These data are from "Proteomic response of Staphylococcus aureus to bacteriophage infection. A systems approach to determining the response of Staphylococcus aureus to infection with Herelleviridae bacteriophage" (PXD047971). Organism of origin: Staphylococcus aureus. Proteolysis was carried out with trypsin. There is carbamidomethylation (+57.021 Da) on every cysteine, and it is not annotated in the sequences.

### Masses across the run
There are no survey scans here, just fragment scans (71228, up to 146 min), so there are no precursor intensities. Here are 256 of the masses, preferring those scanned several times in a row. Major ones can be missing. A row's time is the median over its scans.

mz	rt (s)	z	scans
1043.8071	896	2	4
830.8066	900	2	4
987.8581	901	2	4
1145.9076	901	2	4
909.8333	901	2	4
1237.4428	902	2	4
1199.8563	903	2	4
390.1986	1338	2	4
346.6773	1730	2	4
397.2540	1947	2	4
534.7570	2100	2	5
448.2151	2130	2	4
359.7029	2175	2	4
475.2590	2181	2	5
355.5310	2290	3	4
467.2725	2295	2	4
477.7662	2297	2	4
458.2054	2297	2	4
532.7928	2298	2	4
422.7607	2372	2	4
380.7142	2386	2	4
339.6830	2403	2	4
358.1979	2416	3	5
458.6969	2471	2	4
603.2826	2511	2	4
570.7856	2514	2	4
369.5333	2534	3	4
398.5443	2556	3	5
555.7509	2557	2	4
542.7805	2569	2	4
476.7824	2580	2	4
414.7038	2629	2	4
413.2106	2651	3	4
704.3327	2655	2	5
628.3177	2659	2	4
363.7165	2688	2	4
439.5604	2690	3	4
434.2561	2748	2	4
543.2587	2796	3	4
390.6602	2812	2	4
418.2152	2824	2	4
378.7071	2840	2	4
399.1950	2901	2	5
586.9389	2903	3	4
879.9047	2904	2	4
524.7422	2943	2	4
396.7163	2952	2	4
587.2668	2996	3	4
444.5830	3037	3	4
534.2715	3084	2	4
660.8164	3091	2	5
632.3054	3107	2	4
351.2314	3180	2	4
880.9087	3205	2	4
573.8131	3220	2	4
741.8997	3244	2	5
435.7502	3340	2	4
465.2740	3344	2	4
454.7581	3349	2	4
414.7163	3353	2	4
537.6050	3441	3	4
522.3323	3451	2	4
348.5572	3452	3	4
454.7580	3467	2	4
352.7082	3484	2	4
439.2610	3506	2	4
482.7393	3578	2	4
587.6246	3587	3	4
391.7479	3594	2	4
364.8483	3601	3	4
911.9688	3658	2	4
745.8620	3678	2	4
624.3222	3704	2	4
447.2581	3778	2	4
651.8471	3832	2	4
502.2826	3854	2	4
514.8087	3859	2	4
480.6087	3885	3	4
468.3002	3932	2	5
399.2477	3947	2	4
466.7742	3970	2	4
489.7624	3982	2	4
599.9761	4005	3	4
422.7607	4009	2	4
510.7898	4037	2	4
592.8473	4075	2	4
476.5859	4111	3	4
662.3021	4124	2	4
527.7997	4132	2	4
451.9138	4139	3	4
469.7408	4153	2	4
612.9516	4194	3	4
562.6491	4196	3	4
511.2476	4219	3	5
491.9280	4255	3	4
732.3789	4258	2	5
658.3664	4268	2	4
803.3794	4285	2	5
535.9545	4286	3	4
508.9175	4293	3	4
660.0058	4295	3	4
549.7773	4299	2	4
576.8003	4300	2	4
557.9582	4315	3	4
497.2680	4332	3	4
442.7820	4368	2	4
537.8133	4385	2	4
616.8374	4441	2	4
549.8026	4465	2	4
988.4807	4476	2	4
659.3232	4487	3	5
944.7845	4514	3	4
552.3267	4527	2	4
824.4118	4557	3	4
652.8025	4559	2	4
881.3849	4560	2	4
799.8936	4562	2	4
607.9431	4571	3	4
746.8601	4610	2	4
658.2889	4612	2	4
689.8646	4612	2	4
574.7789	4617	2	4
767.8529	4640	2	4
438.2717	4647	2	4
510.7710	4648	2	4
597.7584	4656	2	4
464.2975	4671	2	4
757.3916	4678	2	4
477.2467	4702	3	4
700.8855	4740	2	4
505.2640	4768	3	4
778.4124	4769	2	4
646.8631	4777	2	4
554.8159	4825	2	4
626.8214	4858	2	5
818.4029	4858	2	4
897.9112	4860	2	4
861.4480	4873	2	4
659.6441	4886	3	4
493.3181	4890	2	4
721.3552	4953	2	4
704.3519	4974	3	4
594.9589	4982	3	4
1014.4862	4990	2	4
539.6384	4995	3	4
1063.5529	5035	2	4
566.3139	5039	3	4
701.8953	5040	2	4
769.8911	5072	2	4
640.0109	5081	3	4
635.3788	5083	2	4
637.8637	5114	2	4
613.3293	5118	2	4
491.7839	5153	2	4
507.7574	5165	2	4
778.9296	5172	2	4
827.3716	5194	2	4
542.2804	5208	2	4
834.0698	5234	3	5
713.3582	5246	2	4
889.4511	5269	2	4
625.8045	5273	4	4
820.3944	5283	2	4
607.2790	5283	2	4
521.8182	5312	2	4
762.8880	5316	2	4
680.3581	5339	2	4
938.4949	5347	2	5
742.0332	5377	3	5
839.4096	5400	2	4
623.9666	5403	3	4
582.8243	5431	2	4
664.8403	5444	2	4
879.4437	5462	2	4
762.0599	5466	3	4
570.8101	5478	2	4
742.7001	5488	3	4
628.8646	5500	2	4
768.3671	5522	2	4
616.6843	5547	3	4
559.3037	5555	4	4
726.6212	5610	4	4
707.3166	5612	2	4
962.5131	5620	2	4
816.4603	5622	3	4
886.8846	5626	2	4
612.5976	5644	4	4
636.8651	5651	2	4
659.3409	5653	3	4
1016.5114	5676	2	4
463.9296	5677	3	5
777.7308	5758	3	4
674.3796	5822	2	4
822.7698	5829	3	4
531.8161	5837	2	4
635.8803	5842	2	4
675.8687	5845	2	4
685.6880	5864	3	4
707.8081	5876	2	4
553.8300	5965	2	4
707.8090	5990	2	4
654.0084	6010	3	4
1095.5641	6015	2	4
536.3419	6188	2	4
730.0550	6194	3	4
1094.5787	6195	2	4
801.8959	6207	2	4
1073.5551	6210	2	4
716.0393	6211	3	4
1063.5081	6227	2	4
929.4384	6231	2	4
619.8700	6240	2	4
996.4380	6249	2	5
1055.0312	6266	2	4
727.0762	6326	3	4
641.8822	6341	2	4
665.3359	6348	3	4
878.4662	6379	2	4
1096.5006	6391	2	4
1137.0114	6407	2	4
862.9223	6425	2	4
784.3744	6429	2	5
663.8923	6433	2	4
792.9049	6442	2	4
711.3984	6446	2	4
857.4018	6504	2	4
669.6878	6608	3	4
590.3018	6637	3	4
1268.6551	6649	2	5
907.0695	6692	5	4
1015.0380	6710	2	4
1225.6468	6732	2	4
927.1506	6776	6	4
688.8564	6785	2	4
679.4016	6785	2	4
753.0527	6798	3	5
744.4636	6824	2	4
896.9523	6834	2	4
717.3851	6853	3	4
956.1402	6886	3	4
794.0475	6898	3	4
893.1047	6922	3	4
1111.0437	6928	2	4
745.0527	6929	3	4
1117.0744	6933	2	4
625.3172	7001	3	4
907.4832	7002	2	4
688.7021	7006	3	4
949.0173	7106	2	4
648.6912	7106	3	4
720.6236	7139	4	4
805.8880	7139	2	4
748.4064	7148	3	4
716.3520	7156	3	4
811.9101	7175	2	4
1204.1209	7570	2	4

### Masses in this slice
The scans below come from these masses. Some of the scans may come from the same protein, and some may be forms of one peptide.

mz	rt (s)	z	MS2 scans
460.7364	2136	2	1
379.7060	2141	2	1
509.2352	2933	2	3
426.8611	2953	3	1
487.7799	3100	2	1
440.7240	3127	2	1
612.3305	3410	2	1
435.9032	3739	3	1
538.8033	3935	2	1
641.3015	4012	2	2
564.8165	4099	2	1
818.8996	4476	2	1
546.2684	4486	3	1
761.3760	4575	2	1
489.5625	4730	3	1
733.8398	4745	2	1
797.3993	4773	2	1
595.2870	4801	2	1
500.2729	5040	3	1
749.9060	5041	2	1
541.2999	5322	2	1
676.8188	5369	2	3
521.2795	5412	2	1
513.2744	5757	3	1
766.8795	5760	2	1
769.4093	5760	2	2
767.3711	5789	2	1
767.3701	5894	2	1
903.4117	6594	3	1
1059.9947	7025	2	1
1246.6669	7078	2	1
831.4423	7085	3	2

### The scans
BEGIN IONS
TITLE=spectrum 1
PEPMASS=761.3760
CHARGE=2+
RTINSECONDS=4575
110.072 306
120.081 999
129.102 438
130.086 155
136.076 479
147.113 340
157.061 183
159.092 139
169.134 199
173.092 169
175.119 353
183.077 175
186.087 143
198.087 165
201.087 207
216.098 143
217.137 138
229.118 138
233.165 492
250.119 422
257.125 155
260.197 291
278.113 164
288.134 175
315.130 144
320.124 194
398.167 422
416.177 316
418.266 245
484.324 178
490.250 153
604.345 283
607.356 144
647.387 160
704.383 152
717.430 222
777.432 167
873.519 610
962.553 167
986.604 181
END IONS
Proposed peptide: IFGDANAETIDDLK, 80% / another sequence or form, 20%
From: Nucleotide pyrophosphohydrolase (TMSFP482_04470, A0A5S9I339), if the peptide is right
Peak labels: 120.081 Imm-F, 233.165 a2, 129.102 y1-H2O, 147.113 y1, 416.177 int. NAET, 260.197 y2, 320.124 int. FGD, 257.125 int. ANA, 130.086 y1-NH3, 490.250 y4, 704.383 y6, 315.130 int. NAE

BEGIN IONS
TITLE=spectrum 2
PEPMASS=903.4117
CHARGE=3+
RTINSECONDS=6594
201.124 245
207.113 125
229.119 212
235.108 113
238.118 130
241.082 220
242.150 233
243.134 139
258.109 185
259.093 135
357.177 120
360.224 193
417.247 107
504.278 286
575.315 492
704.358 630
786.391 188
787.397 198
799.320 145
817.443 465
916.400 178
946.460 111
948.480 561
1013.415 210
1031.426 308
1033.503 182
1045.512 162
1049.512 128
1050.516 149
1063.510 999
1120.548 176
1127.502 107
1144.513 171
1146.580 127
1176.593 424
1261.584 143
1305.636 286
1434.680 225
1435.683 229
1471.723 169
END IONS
Proposed peptide: ESQDKNDVDLQ(deam)EEIDMLEASLER via the M+1 peak, 60% / ESQDKNDVDLQEEIDMLEASLER via the M+2 peak, 30%
Deamidation and a 13C precursor both add about 1 Da.
From: Acetyl-coenzyme A carboxylase carboxyl transferase subunit alpha (accA, Q99TG3)
Peak labels (best match): 1063.510 y9, 704.358 y6, 948.480 y8, 575.315 y5, 817.443 y7, 1176.593 y10, 1031.426 b9, 504.278 y4, 1305.636 y11, 201.124 int. SL, 1435.683 y12 13C, 1434.680 y12, 241.082 int. Q(deam)E-H2O, 229.119 int. DL, 1013.415 b9-H2O, 916.400 b8, 1144.513 b10, 799.320 b7-H2O, 243.134 int. LQ(deam), 259.093 int. Q(deam)E, 417.247 y3

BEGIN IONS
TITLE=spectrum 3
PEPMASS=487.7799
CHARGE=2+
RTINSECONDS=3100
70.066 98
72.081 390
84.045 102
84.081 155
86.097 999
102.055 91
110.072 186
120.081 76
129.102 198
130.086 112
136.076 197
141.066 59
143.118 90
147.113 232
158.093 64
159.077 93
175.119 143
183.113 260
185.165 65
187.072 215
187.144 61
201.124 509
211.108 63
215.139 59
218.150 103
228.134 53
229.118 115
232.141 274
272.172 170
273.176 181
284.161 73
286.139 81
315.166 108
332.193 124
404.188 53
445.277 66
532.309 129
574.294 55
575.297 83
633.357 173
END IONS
Proposed peptide: EVITSLNAK, 99%
From: Nucleotide pyrophosphohydrolase (TMSFP482_04470, A0A5S9I339)
Peak labels: 86.097 Imm-L/I, 201.124 a2, 72.081 Imm-V, 147.113 y1, 129.102 y1-H2O, 633.357 y6, 84.081 Imm-K-NH3, 532.309 y5, 332.193 y3, 229.118 b2, 130.086 y1-NH3, 315.166 y3-NH3, 218.150 y2, 84.045 Imm-E-H2O, 102.055 a1, 445.277 y4, 211.108 b2-H2O, 187.144 int. IT-CO, 215.139 int. IT, 228.134 int. LN

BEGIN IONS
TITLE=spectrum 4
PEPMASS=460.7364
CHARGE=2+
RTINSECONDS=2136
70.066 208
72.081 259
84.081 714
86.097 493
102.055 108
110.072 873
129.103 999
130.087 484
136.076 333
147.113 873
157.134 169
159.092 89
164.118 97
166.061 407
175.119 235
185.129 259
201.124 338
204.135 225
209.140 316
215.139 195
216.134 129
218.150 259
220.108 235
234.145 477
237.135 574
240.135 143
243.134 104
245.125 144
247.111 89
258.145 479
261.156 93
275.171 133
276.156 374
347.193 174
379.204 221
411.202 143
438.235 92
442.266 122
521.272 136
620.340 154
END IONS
Proposed peptide: VHVM(ox)YAGK, 99%
From: ABC superfamily ATP binding cassette transporter, ABC protein (sufC, A0A0D1IDK8)
Peak labels: 129.103 y1-H2O, 147.113 y1, 110.072 Imm-H, 84.081 Imm-K-NH3, 237.135 b2, 130.087 y1-NH3, 258.145 y3-NH3, 136.076 Imm-Y, 209.140 a2, 72.081 Imm-V, 204.135 y2, 379.204 y7-CH4SO++, 620.340 y6-CH4SO, 411.202 y7++, 521.272 y5-CH4SO, 275.171 y3, 438.235 y4, 247.111 int. VM(ox)

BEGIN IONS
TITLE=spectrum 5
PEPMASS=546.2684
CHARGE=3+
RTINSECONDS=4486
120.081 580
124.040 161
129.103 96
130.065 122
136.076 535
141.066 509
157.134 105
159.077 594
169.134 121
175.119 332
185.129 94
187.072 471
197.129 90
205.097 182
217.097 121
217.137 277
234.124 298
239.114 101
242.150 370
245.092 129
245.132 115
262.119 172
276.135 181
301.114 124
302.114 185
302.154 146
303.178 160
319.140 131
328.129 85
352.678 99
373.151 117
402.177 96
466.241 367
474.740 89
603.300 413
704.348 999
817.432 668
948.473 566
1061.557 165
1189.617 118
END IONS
Proposed peptide: GENFGALMITHYQR, 99%
From: ABC superfamily ATP binding cassette transporter, ABC protein (sufC, A0A0D1IDK8)
Peak labels: 704.348 y5, 817.432 y6, 159.077 a2, 120.081 Imm-F, 948.473 y7, 136.076 Imm-Y, 187.072 b2, 603.300 y4, 242.150 int. GAL, 466.241 y3, 175.119 y1, 234.124 int. NF-CO, 217.137 int. LM-CO, 205.097 int. FG, 276.135 int. FGA, 262.119 int. NF, 1061.557 y8, 303.178 y2, 302.154 y4++, 319.140 int. NFG, 301.114 b3, 1189.617 y10, 245.132 int. LM, 157.134 int. AL-CO, 239.114 int. TH, 352.678 y5++, 402.177 int. THY, 185.129 int. AL, 474.740 y7++

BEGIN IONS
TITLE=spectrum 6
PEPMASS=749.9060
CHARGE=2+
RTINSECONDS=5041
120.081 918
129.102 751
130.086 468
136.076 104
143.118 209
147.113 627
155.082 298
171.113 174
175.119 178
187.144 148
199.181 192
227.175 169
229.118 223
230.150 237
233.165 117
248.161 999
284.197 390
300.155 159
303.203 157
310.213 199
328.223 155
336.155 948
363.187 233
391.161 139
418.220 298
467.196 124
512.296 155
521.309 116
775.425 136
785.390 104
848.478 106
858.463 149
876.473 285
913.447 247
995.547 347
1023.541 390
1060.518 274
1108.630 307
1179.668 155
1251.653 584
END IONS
Proposed peptide: FNRPIFTFIDTK, 99%
From: Acetyl-coenzyme A carboxylase carboxyl transferase subunit alpha (accA, Q99TG3)
Peak labels: 248.161 y2, 120.081 Imm-F, 129.102 y1-H2O, 147.113 y1, 1251.653 b10, 130.086 y1-NH3, 1023.541 b8, 995.547 a8, 418.220 b3, 876.473 b7, 230.150 y2-H2O, 363.187 y3, 229.118 int. ID, 858.463 b7-H2O, 775.425 b6, 848.478 a7

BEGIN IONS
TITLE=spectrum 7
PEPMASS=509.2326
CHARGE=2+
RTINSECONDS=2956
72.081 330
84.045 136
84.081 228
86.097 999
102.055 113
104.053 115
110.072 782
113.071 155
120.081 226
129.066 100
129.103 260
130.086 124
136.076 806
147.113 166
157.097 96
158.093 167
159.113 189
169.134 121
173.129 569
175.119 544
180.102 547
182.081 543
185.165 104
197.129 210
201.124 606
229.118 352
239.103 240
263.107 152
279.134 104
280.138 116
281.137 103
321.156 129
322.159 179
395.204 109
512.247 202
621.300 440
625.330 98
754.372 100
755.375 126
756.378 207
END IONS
Proposed peptide: GMAHPEGYR, 45% / another sequence or form, 55%
From: Acetyl-coenzyme A carboxylase carboxyl transferase subunit alpha (accA, Q99TG3), if the peptide is right
Peak labels: 136.076 Imm-Y, 110.072 Imm-H, 175.119 y1, 621.300 y5, 158.093 y1-NH3, 84.045 Imm-E-H2O, 321.156 y2-NH3, 104.053 Imm-M, 102.055 Imm-E, 395.204 y3

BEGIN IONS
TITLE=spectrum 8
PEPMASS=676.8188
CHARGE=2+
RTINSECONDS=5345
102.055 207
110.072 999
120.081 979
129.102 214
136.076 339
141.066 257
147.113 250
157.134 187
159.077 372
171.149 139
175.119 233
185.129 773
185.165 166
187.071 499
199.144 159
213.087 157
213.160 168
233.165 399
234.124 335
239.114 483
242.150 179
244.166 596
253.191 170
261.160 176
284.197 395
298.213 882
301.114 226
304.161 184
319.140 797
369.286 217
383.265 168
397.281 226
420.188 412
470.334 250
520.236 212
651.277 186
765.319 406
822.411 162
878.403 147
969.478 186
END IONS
Proposed peptide: GENFGALMITHY, 40% / another sequence or form, 60%
From: ABC superfamily ATP binding cassette transporter, ABC protein (sufC, A0A0D1IDK8), if the peptide is right
Peak labels: 110.072 Imm-H, 120.081 Imm-F, 319.140 y2, 187.071 b2, 420.188 y3, 159.077 a2, 136.076 Imm-Y, 301.114 b3, 102.055 Imm-E, 242.150 int. GAL

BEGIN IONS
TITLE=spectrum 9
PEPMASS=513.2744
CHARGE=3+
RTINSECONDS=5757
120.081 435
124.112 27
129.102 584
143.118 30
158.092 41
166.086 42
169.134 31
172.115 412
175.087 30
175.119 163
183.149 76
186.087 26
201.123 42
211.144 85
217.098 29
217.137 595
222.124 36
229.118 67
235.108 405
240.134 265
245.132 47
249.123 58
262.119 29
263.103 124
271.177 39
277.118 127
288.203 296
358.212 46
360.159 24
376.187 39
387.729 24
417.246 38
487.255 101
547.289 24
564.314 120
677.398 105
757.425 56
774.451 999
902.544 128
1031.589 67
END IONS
Proposed peptide: MLDFEKPLFEIR, 99%
From: Acetyl-coenzyme A carboxylase carboxyl transferase subunit alpha (accA, Q99TG3)
Peak labels: 774.451 y6, 217.137 a2, 120.081 Imm-F, 235.108 int. DF-CO, 288.203 y2, 175.119 y1, 902.544 y7, 277.118 int. FE, 263.103 int. DF, 564.314 y4, 677.398 y5, 487.255 int. PLFE, 211.144 int. PL, 183.149 int. PL-CO, 1031.589 y8, 229.118 int. LD, 249.123 int. FE-CO, 757.425 y6-NH3, 245.132 b2, 358.212 int. PLF, 201.123 int. LD-CO, 158.092 y1-NH3, 271.177 y2-NH3, 376.187 int. LDF, 417.246 y3, 360.159 b3, 547.289 y4-NH3, 387.729 y6++

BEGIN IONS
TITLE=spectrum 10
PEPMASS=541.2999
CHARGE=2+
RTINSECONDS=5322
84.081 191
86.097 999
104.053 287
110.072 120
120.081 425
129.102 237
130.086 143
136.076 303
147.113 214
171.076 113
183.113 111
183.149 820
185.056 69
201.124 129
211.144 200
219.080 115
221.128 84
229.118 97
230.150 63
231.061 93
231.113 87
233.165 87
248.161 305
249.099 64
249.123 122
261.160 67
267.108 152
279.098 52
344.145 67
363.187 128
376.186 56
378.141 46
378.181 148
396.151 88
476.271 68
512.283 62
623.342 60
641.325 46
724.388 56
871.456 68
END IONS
Compared with scan 6, this peptide measures about 417.21 Da lighter. Shared peaks include scan 6's y1, y2 and y3.
Proposed peptide: PIFTFIDTK, 99%
From: Acetyl-coenzyme A carboxylase carboxyl transferase subunit alpha (accA, Q99TG3)
Peak labels: 86.097 Imm-L/I, 183.149 a2, 120.081 Imm-F, 248.161 y2, 129.102 y1-H2O, 147.113 y1, 211.144 b2, 84.081 Imm-K-NH3, 130.086 y1-NH3, 201.124 int. ID-CO, 363.187 y3, 249.123 int. FT, 229.118 int. ID, 231.113 int. FT-H2O, 233.165 int. IF-CO, 221.128 int. FT-CO, 871.456 y7, 476.271 y4, 261.160 int. IF, 230.150 y2-H2O, 623.342 y5, 376.186 int. FID, 724.388 y6

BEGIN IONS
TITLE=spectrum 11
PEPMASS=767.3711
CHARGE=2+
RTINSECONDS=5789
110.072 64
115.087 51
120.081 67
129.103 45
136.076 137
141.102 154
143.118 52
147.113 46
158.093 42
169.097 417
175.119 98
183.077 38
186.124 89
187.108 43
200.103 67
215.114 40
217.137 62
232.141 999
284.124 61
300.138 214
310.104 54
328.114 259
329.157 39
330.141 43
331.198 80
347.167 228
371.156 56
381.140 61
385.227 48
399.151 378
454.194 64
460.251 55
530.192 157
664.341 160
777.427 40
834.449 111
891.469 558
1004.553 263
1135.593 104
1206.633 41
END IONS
Proposed peptide: DDPAMIGGIGFLN(deam)GR, 99%
From: Acetyl-coenzyme A carboxylase carboxyl transferase subunit alpha (accA, Q99TG3)
Peak labels: 232.141 y2, 891.469 y9, 169.097 int. PA, 399.151 b4, 1004.553 y10, 328.114 b3, 347.167 y3, 300.138 int. PAM, 664.341 y6, 530.192 b5, 141.102 int. PA-CO, 834.449 y8, 1135.593 y11, 175.119 y1, 120.081 Imm-F, 284.124 int. DPA, 381.140 b4-H2O, 371.156 a4, 460.251 y4, 310.104 b3-H2O, 330.141 y3-NH3, 158.093 y1-NH3, 1206.633 y12, 777.427 y7, 215.114 y2-NH3, 329.157 y3-H2O

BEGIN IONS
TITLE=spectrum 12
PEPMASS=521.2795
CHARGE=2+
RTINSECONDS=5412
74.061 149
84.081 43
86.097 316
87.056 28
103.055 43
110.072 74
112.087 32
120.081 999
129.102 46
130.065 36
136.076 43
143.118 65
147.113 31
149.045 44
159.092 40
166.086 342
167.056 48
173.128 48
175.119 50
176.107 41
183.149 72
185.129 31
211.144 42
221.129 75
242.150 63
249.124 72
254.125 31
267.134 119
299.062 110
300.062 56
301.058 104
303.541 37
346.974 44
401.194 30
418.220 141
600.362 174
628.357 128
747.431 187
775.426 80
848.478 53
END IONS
Proposed peptide: FNRPIFTF, 95%
From: Acetyl-coenzyme A carboxylase carboxyl transferase subunit alpha (accA, Q99TG3)
Peak labels: 120.081 Imm-F, 166.086 y1, 86.097 Imm-L/I, 747.431 a6, 600.362 a5, 74.061 Imm-T, 418.220 b3, 628.357 b5, 267.134 y2, 775.426 b6, 249.124 y2-H2O, 183.149 int. PI-CO, 211.144 int. PI, 112.087 Imm-R-NH3, 401.194 b3-NH3, 87.056 Imm-N

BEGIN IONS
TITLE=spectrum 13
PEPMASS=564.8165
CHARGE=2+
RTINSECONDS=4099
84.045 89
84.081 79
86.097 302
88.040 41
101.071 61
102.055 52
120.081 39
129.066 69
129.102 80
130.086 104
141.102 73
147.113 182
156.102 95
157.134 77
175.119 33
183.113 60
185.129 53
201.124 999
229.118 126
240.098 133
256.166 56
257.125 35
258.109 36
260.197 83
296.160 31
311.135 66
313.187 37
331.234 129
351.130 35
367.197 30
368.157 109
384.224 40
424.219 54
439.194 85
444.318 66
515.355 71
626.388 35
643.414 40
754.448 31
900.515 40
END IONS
Proposed peptide: DIEQQALAIK, 99%
From: a variant or close relative of Acetyl-coenzyme A carboxylase carboxyl transferase subunit alpha (accA, Q99TG3)
Peak labels: 201.124 a2, 86.097 Imm-L/I, 147.113 y1, 240.098 int. EQ-H2O, 331.234 y3, 229.118 b2, 130.086 y1-NH3, 84.045 Imm-E-H2O, 260.197 y2, 129.102 y1-H2O, 84.081 Imm-K-NH3, 157.134 int. AL-CO, 515.355 y5, 444.318 y4, 101.071 Imm-Q, 256.166 int. ALA, 185.129 int. AL, 102.055 Imm-E, 88.040 a1, 643.414 y6, 384.224 int. QALA, 900.515 y8, 313.187 int. QAL, 258.109 int. EQ, 626.388 y6-NH3, 257.125 int. QQ, 754.448 y7-NH3

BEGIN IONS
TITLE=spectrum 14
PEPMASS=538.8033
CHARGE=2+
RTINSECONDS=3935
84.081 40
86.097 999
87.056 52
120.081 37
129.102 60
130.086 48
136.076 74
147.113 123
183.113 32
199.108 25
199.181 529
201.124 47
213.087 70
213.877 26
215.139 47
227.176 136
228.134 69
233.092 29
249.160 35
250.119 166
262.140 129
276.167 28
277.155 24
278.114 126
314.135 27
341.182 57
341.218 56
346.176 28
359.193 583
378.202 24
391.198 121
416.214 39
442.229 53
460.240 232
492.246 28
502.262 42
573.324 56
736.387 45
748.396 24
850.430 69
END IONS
Proposed peptide: LLNYITPDK, 99%
From: ABC superfamily ATP binding cassette transporter, ABC protein (sufC, A0A0D1IDK8)
Peak labels: 86.097 Imm-L/I, 359.193 y3, 199.181 a2, 460.240 y4, 250.119 int. NY-CO, 227.176 b2, 262.140 y2, 278.114 int. NY, 147.113 y1, 391.198 int. LNY, 136.076 Imm-Y, 213.087 int. PD, 850.430 y7, 228.134 int. LN, 129.102 y1-H2O, 341.182 y3-H2O, 573.324 y5, 341.218 b3, 442.229 y4-H2O, 87.056 Imm-N, 130.086 y1-NH3, 215.139 int. IT, 736.387 y6, 84.081 Imm-K-NH3, 249.160 int. YI-CO, 492.246 int. NYIT, 314.135 int. TPD, 199.108 int. TP, 378.202 int. YIT, 277.155 int. YI

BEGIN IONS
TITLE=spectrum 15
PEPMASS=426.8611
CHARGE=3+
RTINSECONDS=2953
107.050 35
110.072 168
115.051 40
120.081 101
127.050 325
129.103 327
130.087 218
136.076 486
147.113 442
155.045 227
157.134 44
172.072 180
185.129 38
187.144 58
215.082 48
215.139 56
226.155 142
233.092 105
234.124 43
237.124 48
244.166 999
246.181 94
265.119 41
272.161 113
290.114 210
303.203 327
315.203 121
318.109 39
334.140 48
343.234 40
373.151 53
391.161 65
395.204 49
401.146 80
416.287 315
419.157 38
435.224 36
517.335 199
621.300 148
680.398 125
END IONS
Proposed peptide: NFGMAHPEGYR, 60% / another sequence or form, 40%
From: Acetyl-coenzyme A carboxylase carboxyl transferase subunit alpha (accA, Q99TG3), if the peptide is right
Peak labels: 136.076 Imm-Y, 110.072 Imm-H, 621.300 y5, 120.081 Imm-F, 395.204 y3, 234.124 a2
Likely co-fragmented peptide: GNYTLGVK/2 at m/z 426.23, with 147.113 y1, 172.072 b2, 246.181 y2, 303.203 y3, 416.287 y4, 517.335 y5, 680.398 y6

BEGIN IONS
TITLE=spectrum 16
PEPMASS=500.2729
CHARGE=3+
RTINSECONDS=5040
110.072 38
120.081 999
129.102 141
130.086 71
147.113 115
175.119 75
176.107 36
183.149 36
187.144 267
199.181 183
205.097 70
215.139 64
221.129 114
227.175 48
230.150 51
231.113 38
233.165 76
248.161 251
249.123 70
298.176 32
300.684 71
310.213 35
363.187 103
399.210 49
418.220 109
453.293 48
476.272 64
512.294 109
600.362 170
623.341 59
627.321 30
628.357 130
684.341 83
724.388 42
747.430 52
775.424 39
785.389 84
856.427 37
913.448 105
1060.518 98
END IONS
Same neutral mass as scan 6, in a different charge state and at about the same time. Shared peaks include scan 6's b3, b6, y1, y2 and y3.
Proposed peptide: FNRPIFTFIDTK, 99%
From: Acetyl-coenzyme A carboxylase carboxyl transferase subunit alpha (accA, Q99TG3)
Peak labels: 120.081 Imm-F, 248.161 y2, 600.362 a5, 129.102 y1-H2O, 628.357 b5, 147.113 y1, 221.129 int. FT-CO, 418.220 b3, 363.187 y3, 130.086 y1-NH3, 249.123 int. FT, 476.272 y4, 623.341 y5, 747.430 a6, 230.150 y2-H2O, 724.388 y6, 775.424 b6, 231.113 int. FT-H2O

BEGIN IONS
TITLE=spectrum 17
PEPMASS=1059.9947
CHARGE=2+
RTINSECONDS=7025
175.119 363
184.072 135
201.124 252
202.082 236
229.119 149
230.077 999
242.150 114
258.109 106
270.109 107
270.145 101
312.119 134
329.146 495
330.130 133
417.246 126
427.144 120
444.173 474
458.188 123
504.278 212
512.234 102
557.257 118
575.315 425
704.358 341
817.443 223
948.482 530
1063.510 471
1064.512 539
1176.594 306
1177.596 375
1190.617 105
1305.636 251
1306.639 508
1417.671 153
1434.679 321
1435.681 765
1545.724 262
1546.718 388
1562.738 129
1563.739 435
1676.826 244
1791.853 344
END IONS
Proposed peptide: NDVDLQEEIDMLEASLER, 99%
From: Acetyl-coenzyme A carboxylase carboxyl transferase subunit alpha (accA, Q99TG3)
Peak labels: 230.077 b2, 1064.512 y9 13C, 948.482 y8, 329.146 b3, 444.173 b4, 1063.510 y9, 575.315 y5, 1546.718 y13-NH3 13C, 1177.596 y10 13C, 175.119 y1, 704.358 y6, 1434.679 y12, 1176.594 y10, 1545.724 y13-NH3, 201.124 int. SL, 1305.636 y11, 202.082 a2, 817.443 y7, 504.278 y4, 229.119 int. DL, 312.119 b3-NH3, 330.130 int. DVD, 1562.738 y13, 417.246 y3, 427.144 b4-NH3, 557.257 b5, 242.150 int. LQ, 258.109 int. QE

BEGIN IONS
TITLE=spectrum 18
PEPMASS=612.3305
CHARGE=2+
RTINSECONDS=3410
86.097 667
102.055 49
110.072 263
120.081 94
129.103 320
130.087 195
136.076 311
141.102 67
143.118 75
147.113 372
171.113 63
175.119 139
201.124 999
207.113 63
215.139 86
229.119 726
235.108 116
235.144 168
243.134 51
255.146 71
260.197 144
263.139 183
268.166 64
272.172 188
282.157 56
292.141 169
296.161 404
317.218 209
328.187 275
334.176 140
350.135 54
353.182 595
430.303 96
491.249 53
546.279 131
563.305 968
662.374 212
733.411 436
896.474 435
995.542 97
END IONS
Proposed peptide: DIVYAVPGHPR, 99%
From: Nucleotide pyrophosphohydrolase (TMSFP482_04470, A0A5S9I339)
Peak labels: 201.124 a2, 563.305 y5, 229.119 b2, 86.097 Imm-L/I, 733.411 y7, 896.474 y8, 136.076 Imm-Y, 328.187 b3, 110.072 Imm-H, 662.374 y6, 272.172 y2, 263.139 int. VY, 292.141 int. PGH, 235.144 int. VY-CO, 334.176 int. VYA, 175.119 y1, 546.279 y5-NH3, 235.108 int. YA, 995.542 y9, 143.118 int. AV-CO, 255.146 y2-NH3, 268.166 int. AVP, 171.113 int. AV, 207.113 int. YA-CO, 282.157 y5++, 491.249 b4

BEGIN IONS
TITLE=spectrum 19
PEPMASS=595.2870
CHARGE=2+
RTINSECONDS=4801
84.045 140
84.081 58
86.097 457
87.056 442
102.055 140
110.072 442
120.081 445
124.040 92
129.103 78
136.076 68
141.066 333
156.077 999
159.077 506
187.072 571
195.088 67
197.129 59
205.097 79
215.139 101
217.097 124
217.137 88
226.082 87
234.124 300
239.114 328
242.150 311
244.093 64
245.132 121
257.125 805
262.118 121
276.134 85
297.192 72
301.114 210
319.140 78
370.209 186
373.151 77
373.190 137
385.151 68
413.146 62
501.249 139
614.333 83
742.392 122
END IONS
Compared with scan 5, the neutral mass is about 447.22 Da lighter. The peaks in common include scan 5's b2 and b3. Shifted by that mass: scan 5's y4 to 156.077 (y1 here), y5 to 257.125 (y2 here), y6 to 370.209 (y3 here), y7 to 501.249 (y4 here), y8 to 614.333 (y5 here).
Proposed peptide: GENFGALMITH, 99%
From: ABC superfamily ATP binding cassette transporter, ABC protein (sufC, A0A0D1IDK8)
Peak labels: 156.077 y1, 257.125 y2, 187.072 b2, 159.077 a2, 86.097 Imm-L/I, 120.081 Imm-F, 87.056 Imm-N, 110.072 Imm-H, 239.114 y2-H2O, 242.150 int. GAL, 234.124 int. NF-CO, 301.114 b3, 370.209 y3, 102.055 Imm-E, 84.045 Imm-E-H2O, 501.249 y4, 373.190 int. GALM, 742.392 y7, 245.132 int. LM, 262.118 int. NF, 215.139 int. IT, 217.137 int. LM-CO, 226.082 int. EN-H2O, 276.134 int. FGA, 614.333 y5, 205.097 int. FG, 319.140 int. NFG, 244.093 int. EN, 197.129 int. IT-H2O

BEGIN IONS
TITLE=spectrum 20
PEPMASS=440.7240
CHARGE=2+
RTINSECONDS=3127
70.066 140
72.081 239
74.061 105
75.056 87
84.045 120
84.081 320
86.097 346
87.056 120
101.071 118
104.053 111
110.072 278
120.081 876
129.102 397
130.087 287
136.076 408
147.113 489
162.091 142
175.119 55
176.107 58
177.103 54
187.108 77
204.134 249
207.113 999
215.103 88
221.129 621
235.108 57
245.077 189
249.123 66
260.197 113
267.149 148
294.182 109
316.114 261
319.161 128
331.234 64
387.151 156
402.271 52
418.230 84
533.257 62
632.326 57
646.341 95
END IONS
Proposed peptide: SFDEAALK, 99%
From: Nucleotide pyrophosphohydrolase (TMSFP482_04470, A0A5S9I339)
Peak labels: 207.113 a2, 120.081 Imm-F, 147.113 y1, 129.102 y1-H2O, 86.097 Imm-L/I, 84.081 Imm-K-NH3, 130.087 y1-NH3, 316.114 int. DEA, 245.077 int. DE, 387.151 int. DEAA, 84.045 Imm-E-H2O, 260.197 y2, 646.341 y6, 331.234 y3, 235.108 b2, 402.271 y4

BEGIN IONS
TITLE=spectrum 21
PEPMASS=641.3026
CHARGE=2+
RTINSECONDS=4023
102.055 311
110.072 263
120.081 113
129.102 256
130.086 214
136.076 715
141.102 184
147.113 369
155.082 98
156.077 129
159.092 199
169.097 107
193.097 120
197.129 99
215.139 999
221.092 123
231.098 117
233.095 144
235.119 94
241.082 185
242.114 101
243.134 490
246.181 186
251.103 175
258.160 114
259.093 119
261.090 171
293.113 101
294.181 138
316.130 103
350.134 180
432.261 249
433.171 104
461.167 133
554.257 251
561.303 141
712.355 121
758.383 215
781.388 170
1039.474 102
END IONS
Proposed peptide: LEEEGYEWVK, 99%
From: ABC superfamily ATP binding cassette transporter, ABC protein (sufC, A0A0D1IDK8)
Peak labels: 215.139 a2, 136.076 Imm-Y, 243.134 b2, 147.113 y1, 102.055 Imm-E, 129.102 y1-H2O, 432.261 y3, 130.086 y1-NH3, 159.092 Imm-W, 246.181 y2, 241.082 int. EE-H2O, 350.134 int. EGY, 781.388 y6, 561.303 y4, 221.092 int. GY, 193.097 int. GY-CO, 259.093 int. EE, 231.098 int. EE-CO, 316.130 int. EW, 1039.474 y8, 293.113 int. YE

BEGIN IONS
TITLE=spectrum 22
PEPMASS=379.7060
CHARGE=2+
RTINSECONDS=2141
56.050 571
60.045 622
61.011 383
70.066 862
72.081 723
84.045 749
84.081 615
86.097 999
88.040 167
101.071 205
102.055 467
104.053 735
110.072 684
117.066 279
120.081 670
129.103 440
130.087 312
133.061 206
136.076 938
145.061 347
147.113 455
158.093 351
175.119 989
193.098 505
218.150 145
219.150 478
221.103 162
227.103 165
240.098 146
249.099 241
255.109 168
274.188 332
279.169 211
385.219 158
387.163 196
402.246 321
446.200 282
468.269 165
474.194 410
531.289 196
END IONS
Proposed peptide: SGGPELAK, 99%
From: ABC superfamily ATP binding cassette transporter, ABC protein (sufC, A0A0D1IDK8)
Peak labels: 86.097 Imm-L/I, 70.066 Imm-P, 84.045 Imm-E-H2O, 60.045 a1, 84.081 Imm-K-NH3, 102.055 Imm-E, 147.113 y1, 129.103 y1-H2O, 145.061 b2, 130.087 y1-NH3, 117.066 a2, 279.169 y5++, 218.150 y2

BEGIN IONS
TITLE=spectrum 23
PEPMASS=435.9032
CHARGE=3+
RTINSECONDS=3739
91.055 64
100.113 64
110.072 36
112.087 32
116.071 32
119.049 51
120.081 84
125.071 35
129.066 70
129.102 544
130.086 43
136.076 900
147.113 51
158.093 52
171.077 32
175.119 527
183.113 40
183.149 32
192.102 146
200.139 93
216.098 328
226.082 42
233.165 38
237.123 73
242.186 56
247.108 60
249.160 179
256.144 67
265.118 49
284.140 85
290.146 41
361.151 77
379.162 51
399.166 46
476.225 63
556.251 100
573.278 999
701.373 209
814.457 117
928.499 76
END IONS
Proposed peptide: IYTNLKPWDR, 99%
From: Acetyl-coenzyme A carboxylase carboxyl transferase subunit alpha (accA, Q99TG3)
Peak labels: 573.278 y4, 136.076 Imm-Y, 175.119 y1, 216.098 int. TN, 701.373 y5, 249.160 a2, 814.457 y6, 556.251 y4-NH3, 284.140 int. PW, 361.151 int. YTN-H2O, 928.499 y7, 237.123 int. YT-CO, 256.144 int. PW-CO, 476.225 y3, 247.108 int. YT-H2O, 242.186 int. LK, 158.093 y1-NH3, 379.162 int. YTN, 265.118 int. YT, 399.166 int. PWD, 290.146 y2, 112.087 Imm-R-NH3

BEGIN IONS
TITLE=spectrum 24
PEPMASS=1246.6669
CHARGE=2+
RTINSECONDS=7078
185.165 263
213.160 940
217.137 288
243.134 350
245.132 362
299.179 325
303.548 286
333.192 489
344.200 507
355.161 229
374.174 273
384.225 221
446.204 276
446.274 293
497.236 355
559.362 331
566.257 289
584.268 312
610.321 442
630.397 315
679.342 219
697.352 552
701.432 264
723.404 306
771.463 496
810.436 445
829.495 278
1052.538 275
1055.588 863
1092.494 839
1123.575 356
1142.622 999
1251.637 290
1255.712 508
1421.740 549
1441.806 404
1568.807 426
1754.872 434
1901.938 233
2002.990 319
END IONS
Proposed peptide: VLMLENSTYSVISPEGAAALLWK, 90%
From: Acetyl-coenzyme A carboxylase carboxyl transferase subunit alpha (accA, Q99TG3)
Peak labels: 1142.622 y11, 213.160 b2, 1055.588 y10, 1255.712 y12, 344.200 b3, 333.192 y2, 1441.806 y14, 497.236 int. PEGAAA, 559.362 y4, 630.397 y5, 446.274 y3, 829.495 y8, 374.174 int. MLE, 701.432 y6, 185.165 a2, 355.161 int. PEGA

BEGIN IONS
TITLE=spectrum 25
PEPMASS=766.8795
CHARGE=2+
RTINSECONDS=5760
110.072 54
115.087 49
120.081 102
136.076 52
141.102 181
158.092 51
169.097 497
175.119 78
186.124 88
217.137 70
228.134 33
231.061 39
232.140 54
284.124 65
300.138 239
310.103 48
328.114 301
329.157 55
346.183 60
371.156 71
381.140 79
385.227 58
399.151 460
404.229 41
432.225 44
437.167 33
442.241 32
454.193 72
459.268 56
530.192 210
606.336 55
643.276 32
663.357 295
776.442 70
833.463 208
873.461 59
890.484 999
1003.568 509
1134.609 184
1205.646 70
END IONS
Relative to scan 11, this peptide measures about 0.98 Da lighter. Recurring here: that scan's b3, b4, b5, y1 and y2. Shifted by that mass: that scan's y3 to 346.183, y4 to 459.268, y6 to 663.357, y7 to 776.442, y8 to 833.463.
Proposed peptide: DDPAMIGGIGFLNGR, 99%
From: Acetyl-coenzyme A carboxylase carboxyl transferase subunit alpha (accA, Q99TG3)
Peak labels: 890.484 y9, 1003.568 y10, 169.097 int. PA, 399.151 b4, 328.114 b3, 663.357 y6, 300.138 int. PAM, 530.192 b5, 833.463 y8, 1134.609 y11, 141.102 int. PA-CO, 120.081 Imm-F, 381.140 b4-H2O, 175.119 y1, 371.156 a4, 1205.646 y12, 776.442 y7, 284.124 int. DPA, 346.183 y3, 873.461 y9-NH3, 459.268 y4, 329.157 y3-NH3, 606.336 y5, 232.140 y2, 158.092 y1-NH3, 310.103 b3-H2O, 432.225 int. GFLN, 231.061 b2, 228.134 int. LN, 442.241 y4-NH3, 643.276 b6

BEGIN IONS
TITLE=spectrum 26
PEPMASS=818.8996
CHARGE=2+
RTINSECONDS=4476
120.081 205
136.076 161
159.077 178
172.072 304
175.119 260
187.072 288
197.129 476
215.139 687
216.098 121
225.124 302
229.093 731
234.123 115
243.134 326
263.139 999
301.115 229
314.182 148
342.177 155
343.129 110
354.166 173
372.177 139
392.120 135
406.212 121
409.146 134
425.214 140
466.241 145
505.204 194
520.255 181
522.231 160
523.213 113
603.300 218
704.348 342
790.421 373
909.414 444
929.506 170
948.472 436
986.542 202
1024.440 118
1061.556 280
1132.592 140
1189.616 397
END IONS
The same neutral mass as scan 5, in a different charge state and at about the same time. Recurring here: that scan's b3, y1, y3, y4, y5, y7, y8 and y10.
Proposed peptide: GENFGALMITHYQR, 99%
From: ABC superfamily ATP binding cassette transporter, ABC protein (sufC, A0A0D1IDK8)
Peak labels: 948.472 y7, 1189.616 y10, 704.348 y5, 187.072 b2, 1061.556 y8, 175.119 y1, 301.115 b3, 603.300 y4, 120.081 Imm-F, 505.204 b5, 159.077 a2, 136.076 Imm-Y, 466.241 y3, 1132.592 y9
Likely co-fragmented peptide: EIELEDPYENMGAK/2 at m/z 819.37, with 243.134 b2, 372.177 b3, 406.212 y4, 520.255 y5, 909.414 y8, 1024.440 y9

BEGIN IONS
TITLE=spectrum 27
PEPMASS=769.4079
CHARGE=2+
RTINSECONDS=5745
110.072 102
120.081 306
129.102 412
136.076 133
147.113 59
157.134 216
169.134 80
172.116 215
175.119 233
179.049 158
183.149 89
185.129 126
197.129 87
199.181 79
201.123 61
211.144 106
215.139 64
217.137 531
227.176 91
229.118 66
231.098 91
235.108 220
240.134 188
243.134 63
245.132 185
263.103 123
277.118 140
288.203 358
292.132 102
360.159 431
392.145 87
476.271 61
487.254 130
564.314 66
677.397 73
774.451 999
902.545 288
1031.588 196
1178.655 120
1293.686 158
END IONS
Same neutral mass as scan 9, at another charge and at about the same time. Recurring here: scan 9's b3, y1, y2, y4, y5, y6, y7 and y8.
Proposed peptide: MLDFEKPLFEIR, 99%
From: Acetyl-coenzyme A carboxylase carboxyl transferase subunit alpha (accA, Q99TG3)
Peak labels: 774.451 y6, 217.137 a2, 360.159 b3, 288.203 y2, 120.081 Imm-F, 902.545 y7, 175.119 y1, 235.108 int. DF-CO, 1031.588 y8, 245.132 b2, 1293.686 y10, 277.118 int. FE, 487.254 int. PLFE, 263.103 int. DF, 1178.655 y9, 211.144 int. PL, 183.149 int. PL-CO, 392.145 int. DFE, 677.397 y5, 229.118 int. LD, 564.314 y4, 215.139 int. EI-CO, 243.134 int. EI, 201.123 int. LD-CO

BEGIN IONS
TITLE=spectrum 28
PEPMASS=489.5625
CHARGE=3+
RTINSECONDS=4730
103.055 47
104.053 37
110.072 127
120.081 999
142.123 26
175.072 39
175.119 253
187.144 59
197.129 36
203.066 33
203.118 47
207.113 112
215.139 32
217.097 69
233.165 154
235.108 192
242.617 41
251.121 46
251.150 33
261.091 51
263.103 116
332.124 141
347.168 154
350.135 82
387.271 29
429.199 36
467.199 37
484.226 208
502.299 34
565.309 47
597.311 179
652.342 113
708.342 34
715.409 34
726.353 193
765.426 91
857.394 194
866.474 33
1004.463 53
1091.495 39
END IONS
Proposed peptide: IFDSFMELHGDR, 99%
From: Acetyl-coenzyme A carboxylase carboxyl transferase subunit alpha (accA, Q99TG3)
Peak labels: 120.081 Imm-F, 175.119 y1, 484.226 y4, 857.394 y7, 726.353 y6, 235.108 int. SF, 597.311 y5, 233.165 a2, 347.168 y3, 332.124 int. FDS-H2O, 110.072 Imm-H, 263.103 int. FD, 207.113 int. SF-CO, 350.135 int. FDS, 217.097 int. SF-H2O, 1004.463 y8, 261.091 int. ME, 242.617 y4++, 1091.495 y9, 175.072 int. DS-CO, 467.199 y4-NH3, 104.053 Imm-M, 429.199 y7++, 708.342 y6-H2O, 251.150 int. LH, 203.066 int. DS

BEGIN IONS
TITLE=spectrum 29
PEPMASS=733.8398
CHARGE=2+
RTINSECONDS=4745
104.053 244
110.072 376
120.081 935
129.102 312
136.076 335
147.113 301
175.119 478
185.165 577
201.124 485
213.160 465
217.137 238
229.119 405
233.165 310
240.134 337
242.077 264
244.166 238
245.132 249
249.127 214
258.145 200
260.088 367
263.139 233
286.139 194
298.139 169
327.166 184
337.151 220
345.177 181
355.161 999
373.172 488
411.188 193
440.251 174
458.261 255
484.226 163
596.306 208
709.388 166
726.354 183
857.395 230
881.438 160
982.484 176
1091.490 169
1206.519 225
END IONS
Same neutral mass as scan 28, at another charge and at about the same time. The peaks in common include scan 28's y1, y4, y6, y7 and y9.
Proposed peptide: IFDSFMELHGDR, 85% / another sequence or form, 15%
From: Acetyl-coenzyme A carboxylase carboxyl transferase subunit alpha (accA, Q99TG3)
Peak labels: 120.081 Imm-F, 175.119 y1, 110.072 Imm-H, 233.165 a2, 104.053 Imm-M, 857.395 y7, 1206.519 y10, 726.354 y6, 1091.490 y9, 484.226 y4

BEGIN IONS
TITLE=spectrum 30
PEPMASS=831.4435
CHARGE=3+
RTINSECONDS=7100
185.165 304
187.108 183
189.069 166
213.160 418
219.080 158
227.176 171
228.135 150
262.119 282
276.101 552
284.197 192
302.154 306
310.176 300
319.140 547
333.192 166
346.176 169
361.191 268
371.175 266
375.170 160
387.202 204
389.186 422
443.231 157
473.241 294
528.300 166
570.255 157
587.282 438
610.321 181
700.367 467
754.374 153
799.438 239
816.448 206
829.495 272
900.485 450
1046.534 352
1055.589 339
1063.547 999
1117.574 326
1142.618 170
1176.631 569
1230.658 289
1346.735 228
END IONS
The same neutral mass as scan 24, in a different charge state and at about the same time. The peaks in common include that scan's b2, y2, y8, y10 and y11.
Proposed peptide: VLMLENSTYSVISPEGAAALLWK, 90%
From: Acetyl-coenzyme A carboxylase carboxyl transferase subunit alpha (accA, Q99TG3)
Peak labels: 700.367 b6, 213.160 b2, 1055.589 y10, 185.165 a2, 829.495 y8, 1142.618 y11, 528.300 y10++, 333.192 y2
Likely co-fragmented peptide: FNGILATEGAEVLEAK/2 at m/z 831.44, with 262.119 b2, 319.140 b3, 816.448 y8, 1046.534 y10, 1117.574 y11, 1230.658 y12

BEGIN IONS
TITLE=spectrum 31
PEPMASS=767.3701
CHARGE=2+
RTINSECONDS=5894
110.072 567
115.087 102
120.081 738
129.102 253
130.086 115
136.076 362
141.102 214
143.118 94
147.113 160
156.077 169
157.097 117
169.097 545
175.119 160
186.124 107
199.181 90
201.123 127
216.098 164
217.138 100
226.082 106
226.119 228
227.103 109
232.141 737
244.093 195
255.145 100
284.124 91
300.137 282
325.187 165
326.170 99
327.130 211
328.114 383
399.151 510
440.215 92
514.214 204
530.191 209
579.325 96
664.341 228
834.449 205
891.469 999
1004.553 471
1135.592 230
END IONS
Same precursor as scan 11, but 2 min later. The peaks in common include that scan's b5, y1, y2, y6, y8, y9, y10 and y11.
Proposed peptide: DDPAMIGGIGFLN(deam)GR, 98%
From: Acetyl-coenzyme A carboxylase carboxyl transferase subunit alpha (accA, Q99TG3)
Peak labels: 891.469 y9, 120.081 Imm-F, 232.141 y2, 169.097 int. PA, 399.151 b4, 1004.553 y10, 328.114 b3, 300.137 int. PAM, 1135.592 y11, 664.341 y6, 141.102 int. PA-CO, 530.191 b5, 834.449 y8, 175.119 y1, 284.124 int. DPA

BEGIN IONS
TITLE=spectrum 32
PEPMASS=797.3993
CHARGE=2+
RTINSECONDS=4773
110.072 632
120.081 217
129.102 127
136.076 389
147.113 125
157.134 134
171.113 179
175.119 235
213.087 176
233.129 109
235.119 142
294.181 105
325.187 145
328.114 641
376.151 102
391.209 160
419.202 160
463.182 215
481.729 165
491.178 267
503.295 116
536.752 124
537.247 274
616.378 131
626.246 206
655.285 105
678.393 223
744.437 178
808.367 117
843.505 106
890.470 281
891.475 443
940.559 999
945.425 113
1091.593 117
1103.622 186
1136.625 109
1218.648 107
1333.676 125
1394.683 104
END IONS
Proposed peptide: YPDDYPVQIVTGAR, 99%
From: Nucleotide pyrophosphohydrolase (TMSFP482_04470, A0A5S9I339)
Peak labels: 940.559 y9, 328.114 int. PDD, 136.076 Imm-Y, 491.178 b4, 175.119 y1, 463.182 a4, 1103.622 y10, 744.437 y7, 325.187 int. PVQ, 616.378 y6, 1333.676 y12, 503.295 y5, 233.129 a2, 1218.648 y11, 843.505 y8, 376.151 b3

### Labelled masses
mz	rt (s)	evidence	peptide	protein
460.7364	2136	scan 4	VHVM(ox)YAGK	sufC
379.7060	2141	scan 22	SGGPELAK	sufC
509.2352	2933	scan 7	GMAHPEGYR (only a guess)	accA, if the peptide is right
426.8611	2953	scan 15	NFGMAHPEGYR (uncertain)	accA, if the peptide is right
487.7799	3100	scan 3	EVITSLNAK	Nucleotide pyrophosphohydrolase (A0A5S9I339)
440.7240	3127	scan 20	SFDEAALK	Nucleotide pyrophosphohydrolase (A0A5S9I339)
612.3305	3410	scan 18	DIVYAVPGHPR	Nucleotide pyrophosphohydrolase (A0A5S9I339)
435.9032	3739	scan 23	IYTNLKPWDR	accA
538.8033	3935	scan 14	LLNYITPDK	sufC
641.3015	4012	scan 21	LEEEGYEWVK	sufC
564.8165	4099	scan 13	DIEQQALAIK	a variant or close relative of accA
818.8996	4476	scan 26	GENFGALMITHYQR	sufC
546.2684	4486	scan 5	GENFGALMITHYQR	sufC
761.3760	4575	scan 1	IFGDANAETIDDLK (uncertain)	Nucleotide pyrophosphohydrolase (A0A5S9I339), if the peptide is right
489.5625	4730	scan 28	IFDSFMELHGDR	accA
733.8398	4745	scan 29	IFDSFMELHGDR	accA
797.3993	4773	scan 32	YPDDYPVQIVTGAR	Nucleotide pyrophosphohydrolase (A0A5S9I339)
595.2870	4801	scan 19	GENFGALMITH	sufC
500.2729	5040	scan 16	FNRPIFTFIDTK	accA
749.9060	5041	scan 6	FNRPIFTFIDTK	accA
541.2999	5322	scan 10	PIFTFIDTK	accA
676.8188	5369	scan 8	GENFGALMITHY (only a guess)	sufC, if the peptide is right
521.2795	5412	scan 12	FNRPIFTF	accA
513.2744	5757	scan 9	MLDFEKPLFEIR	accA
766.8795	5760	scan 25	DDPAMIGGIGFLNGR	accA
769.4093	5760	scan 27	MLDFEKPLFEIR	accA
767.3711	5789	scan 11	DDPAMIGGIGFLN(deam)GR	accA
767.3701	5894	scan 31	DDPAMIGGIGFLN(deam)GR	accA
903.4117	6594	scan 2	ESQDKNDVDLQ(deam)EEIDMLEASLER via the M+1 peak (uncertain)	accA
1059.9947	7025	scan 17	NDVDLQEEIDMLEASLER	accA
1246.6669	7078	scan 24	VLMLENSTYSVISPEGAAALLWK	accA
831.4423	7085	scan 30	VLMLENSTYSVISPEGAAALLWK	accA

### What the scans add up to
- Scans 2, 6, 9, 10, 11, 12, 13, 16, 17, 23, 24, 25, 27, 28, 29, 30 and 31: 11 peptides of Acetyl-coenzyme A carboxylase carboxyl transferase subunit alpha (accA, Q99TG3) or of its close relatives. Scans 7 and 15 may belong here too.
- Scans 3, 18, 20 and 32: 4 peptides of Nucleotide pyrophosphohydrolase (TMSFP482_04470, A0A5S9I339). These scans cover residues 83-93, 179-192, 314-322 and 380-387 of its 397 residues. Scan 1 may belong here too.
- Scans 4, 5, 14, 19, 21, 22 and 26: 6 peptides of ABC superfamily ATP binding cassette transporter, ABC protein (sufC, A0A0D1IDK8). These scans cover residues 194-224, 228-235 and 237-246 of its 253 residues. Scan 8 may belong here too.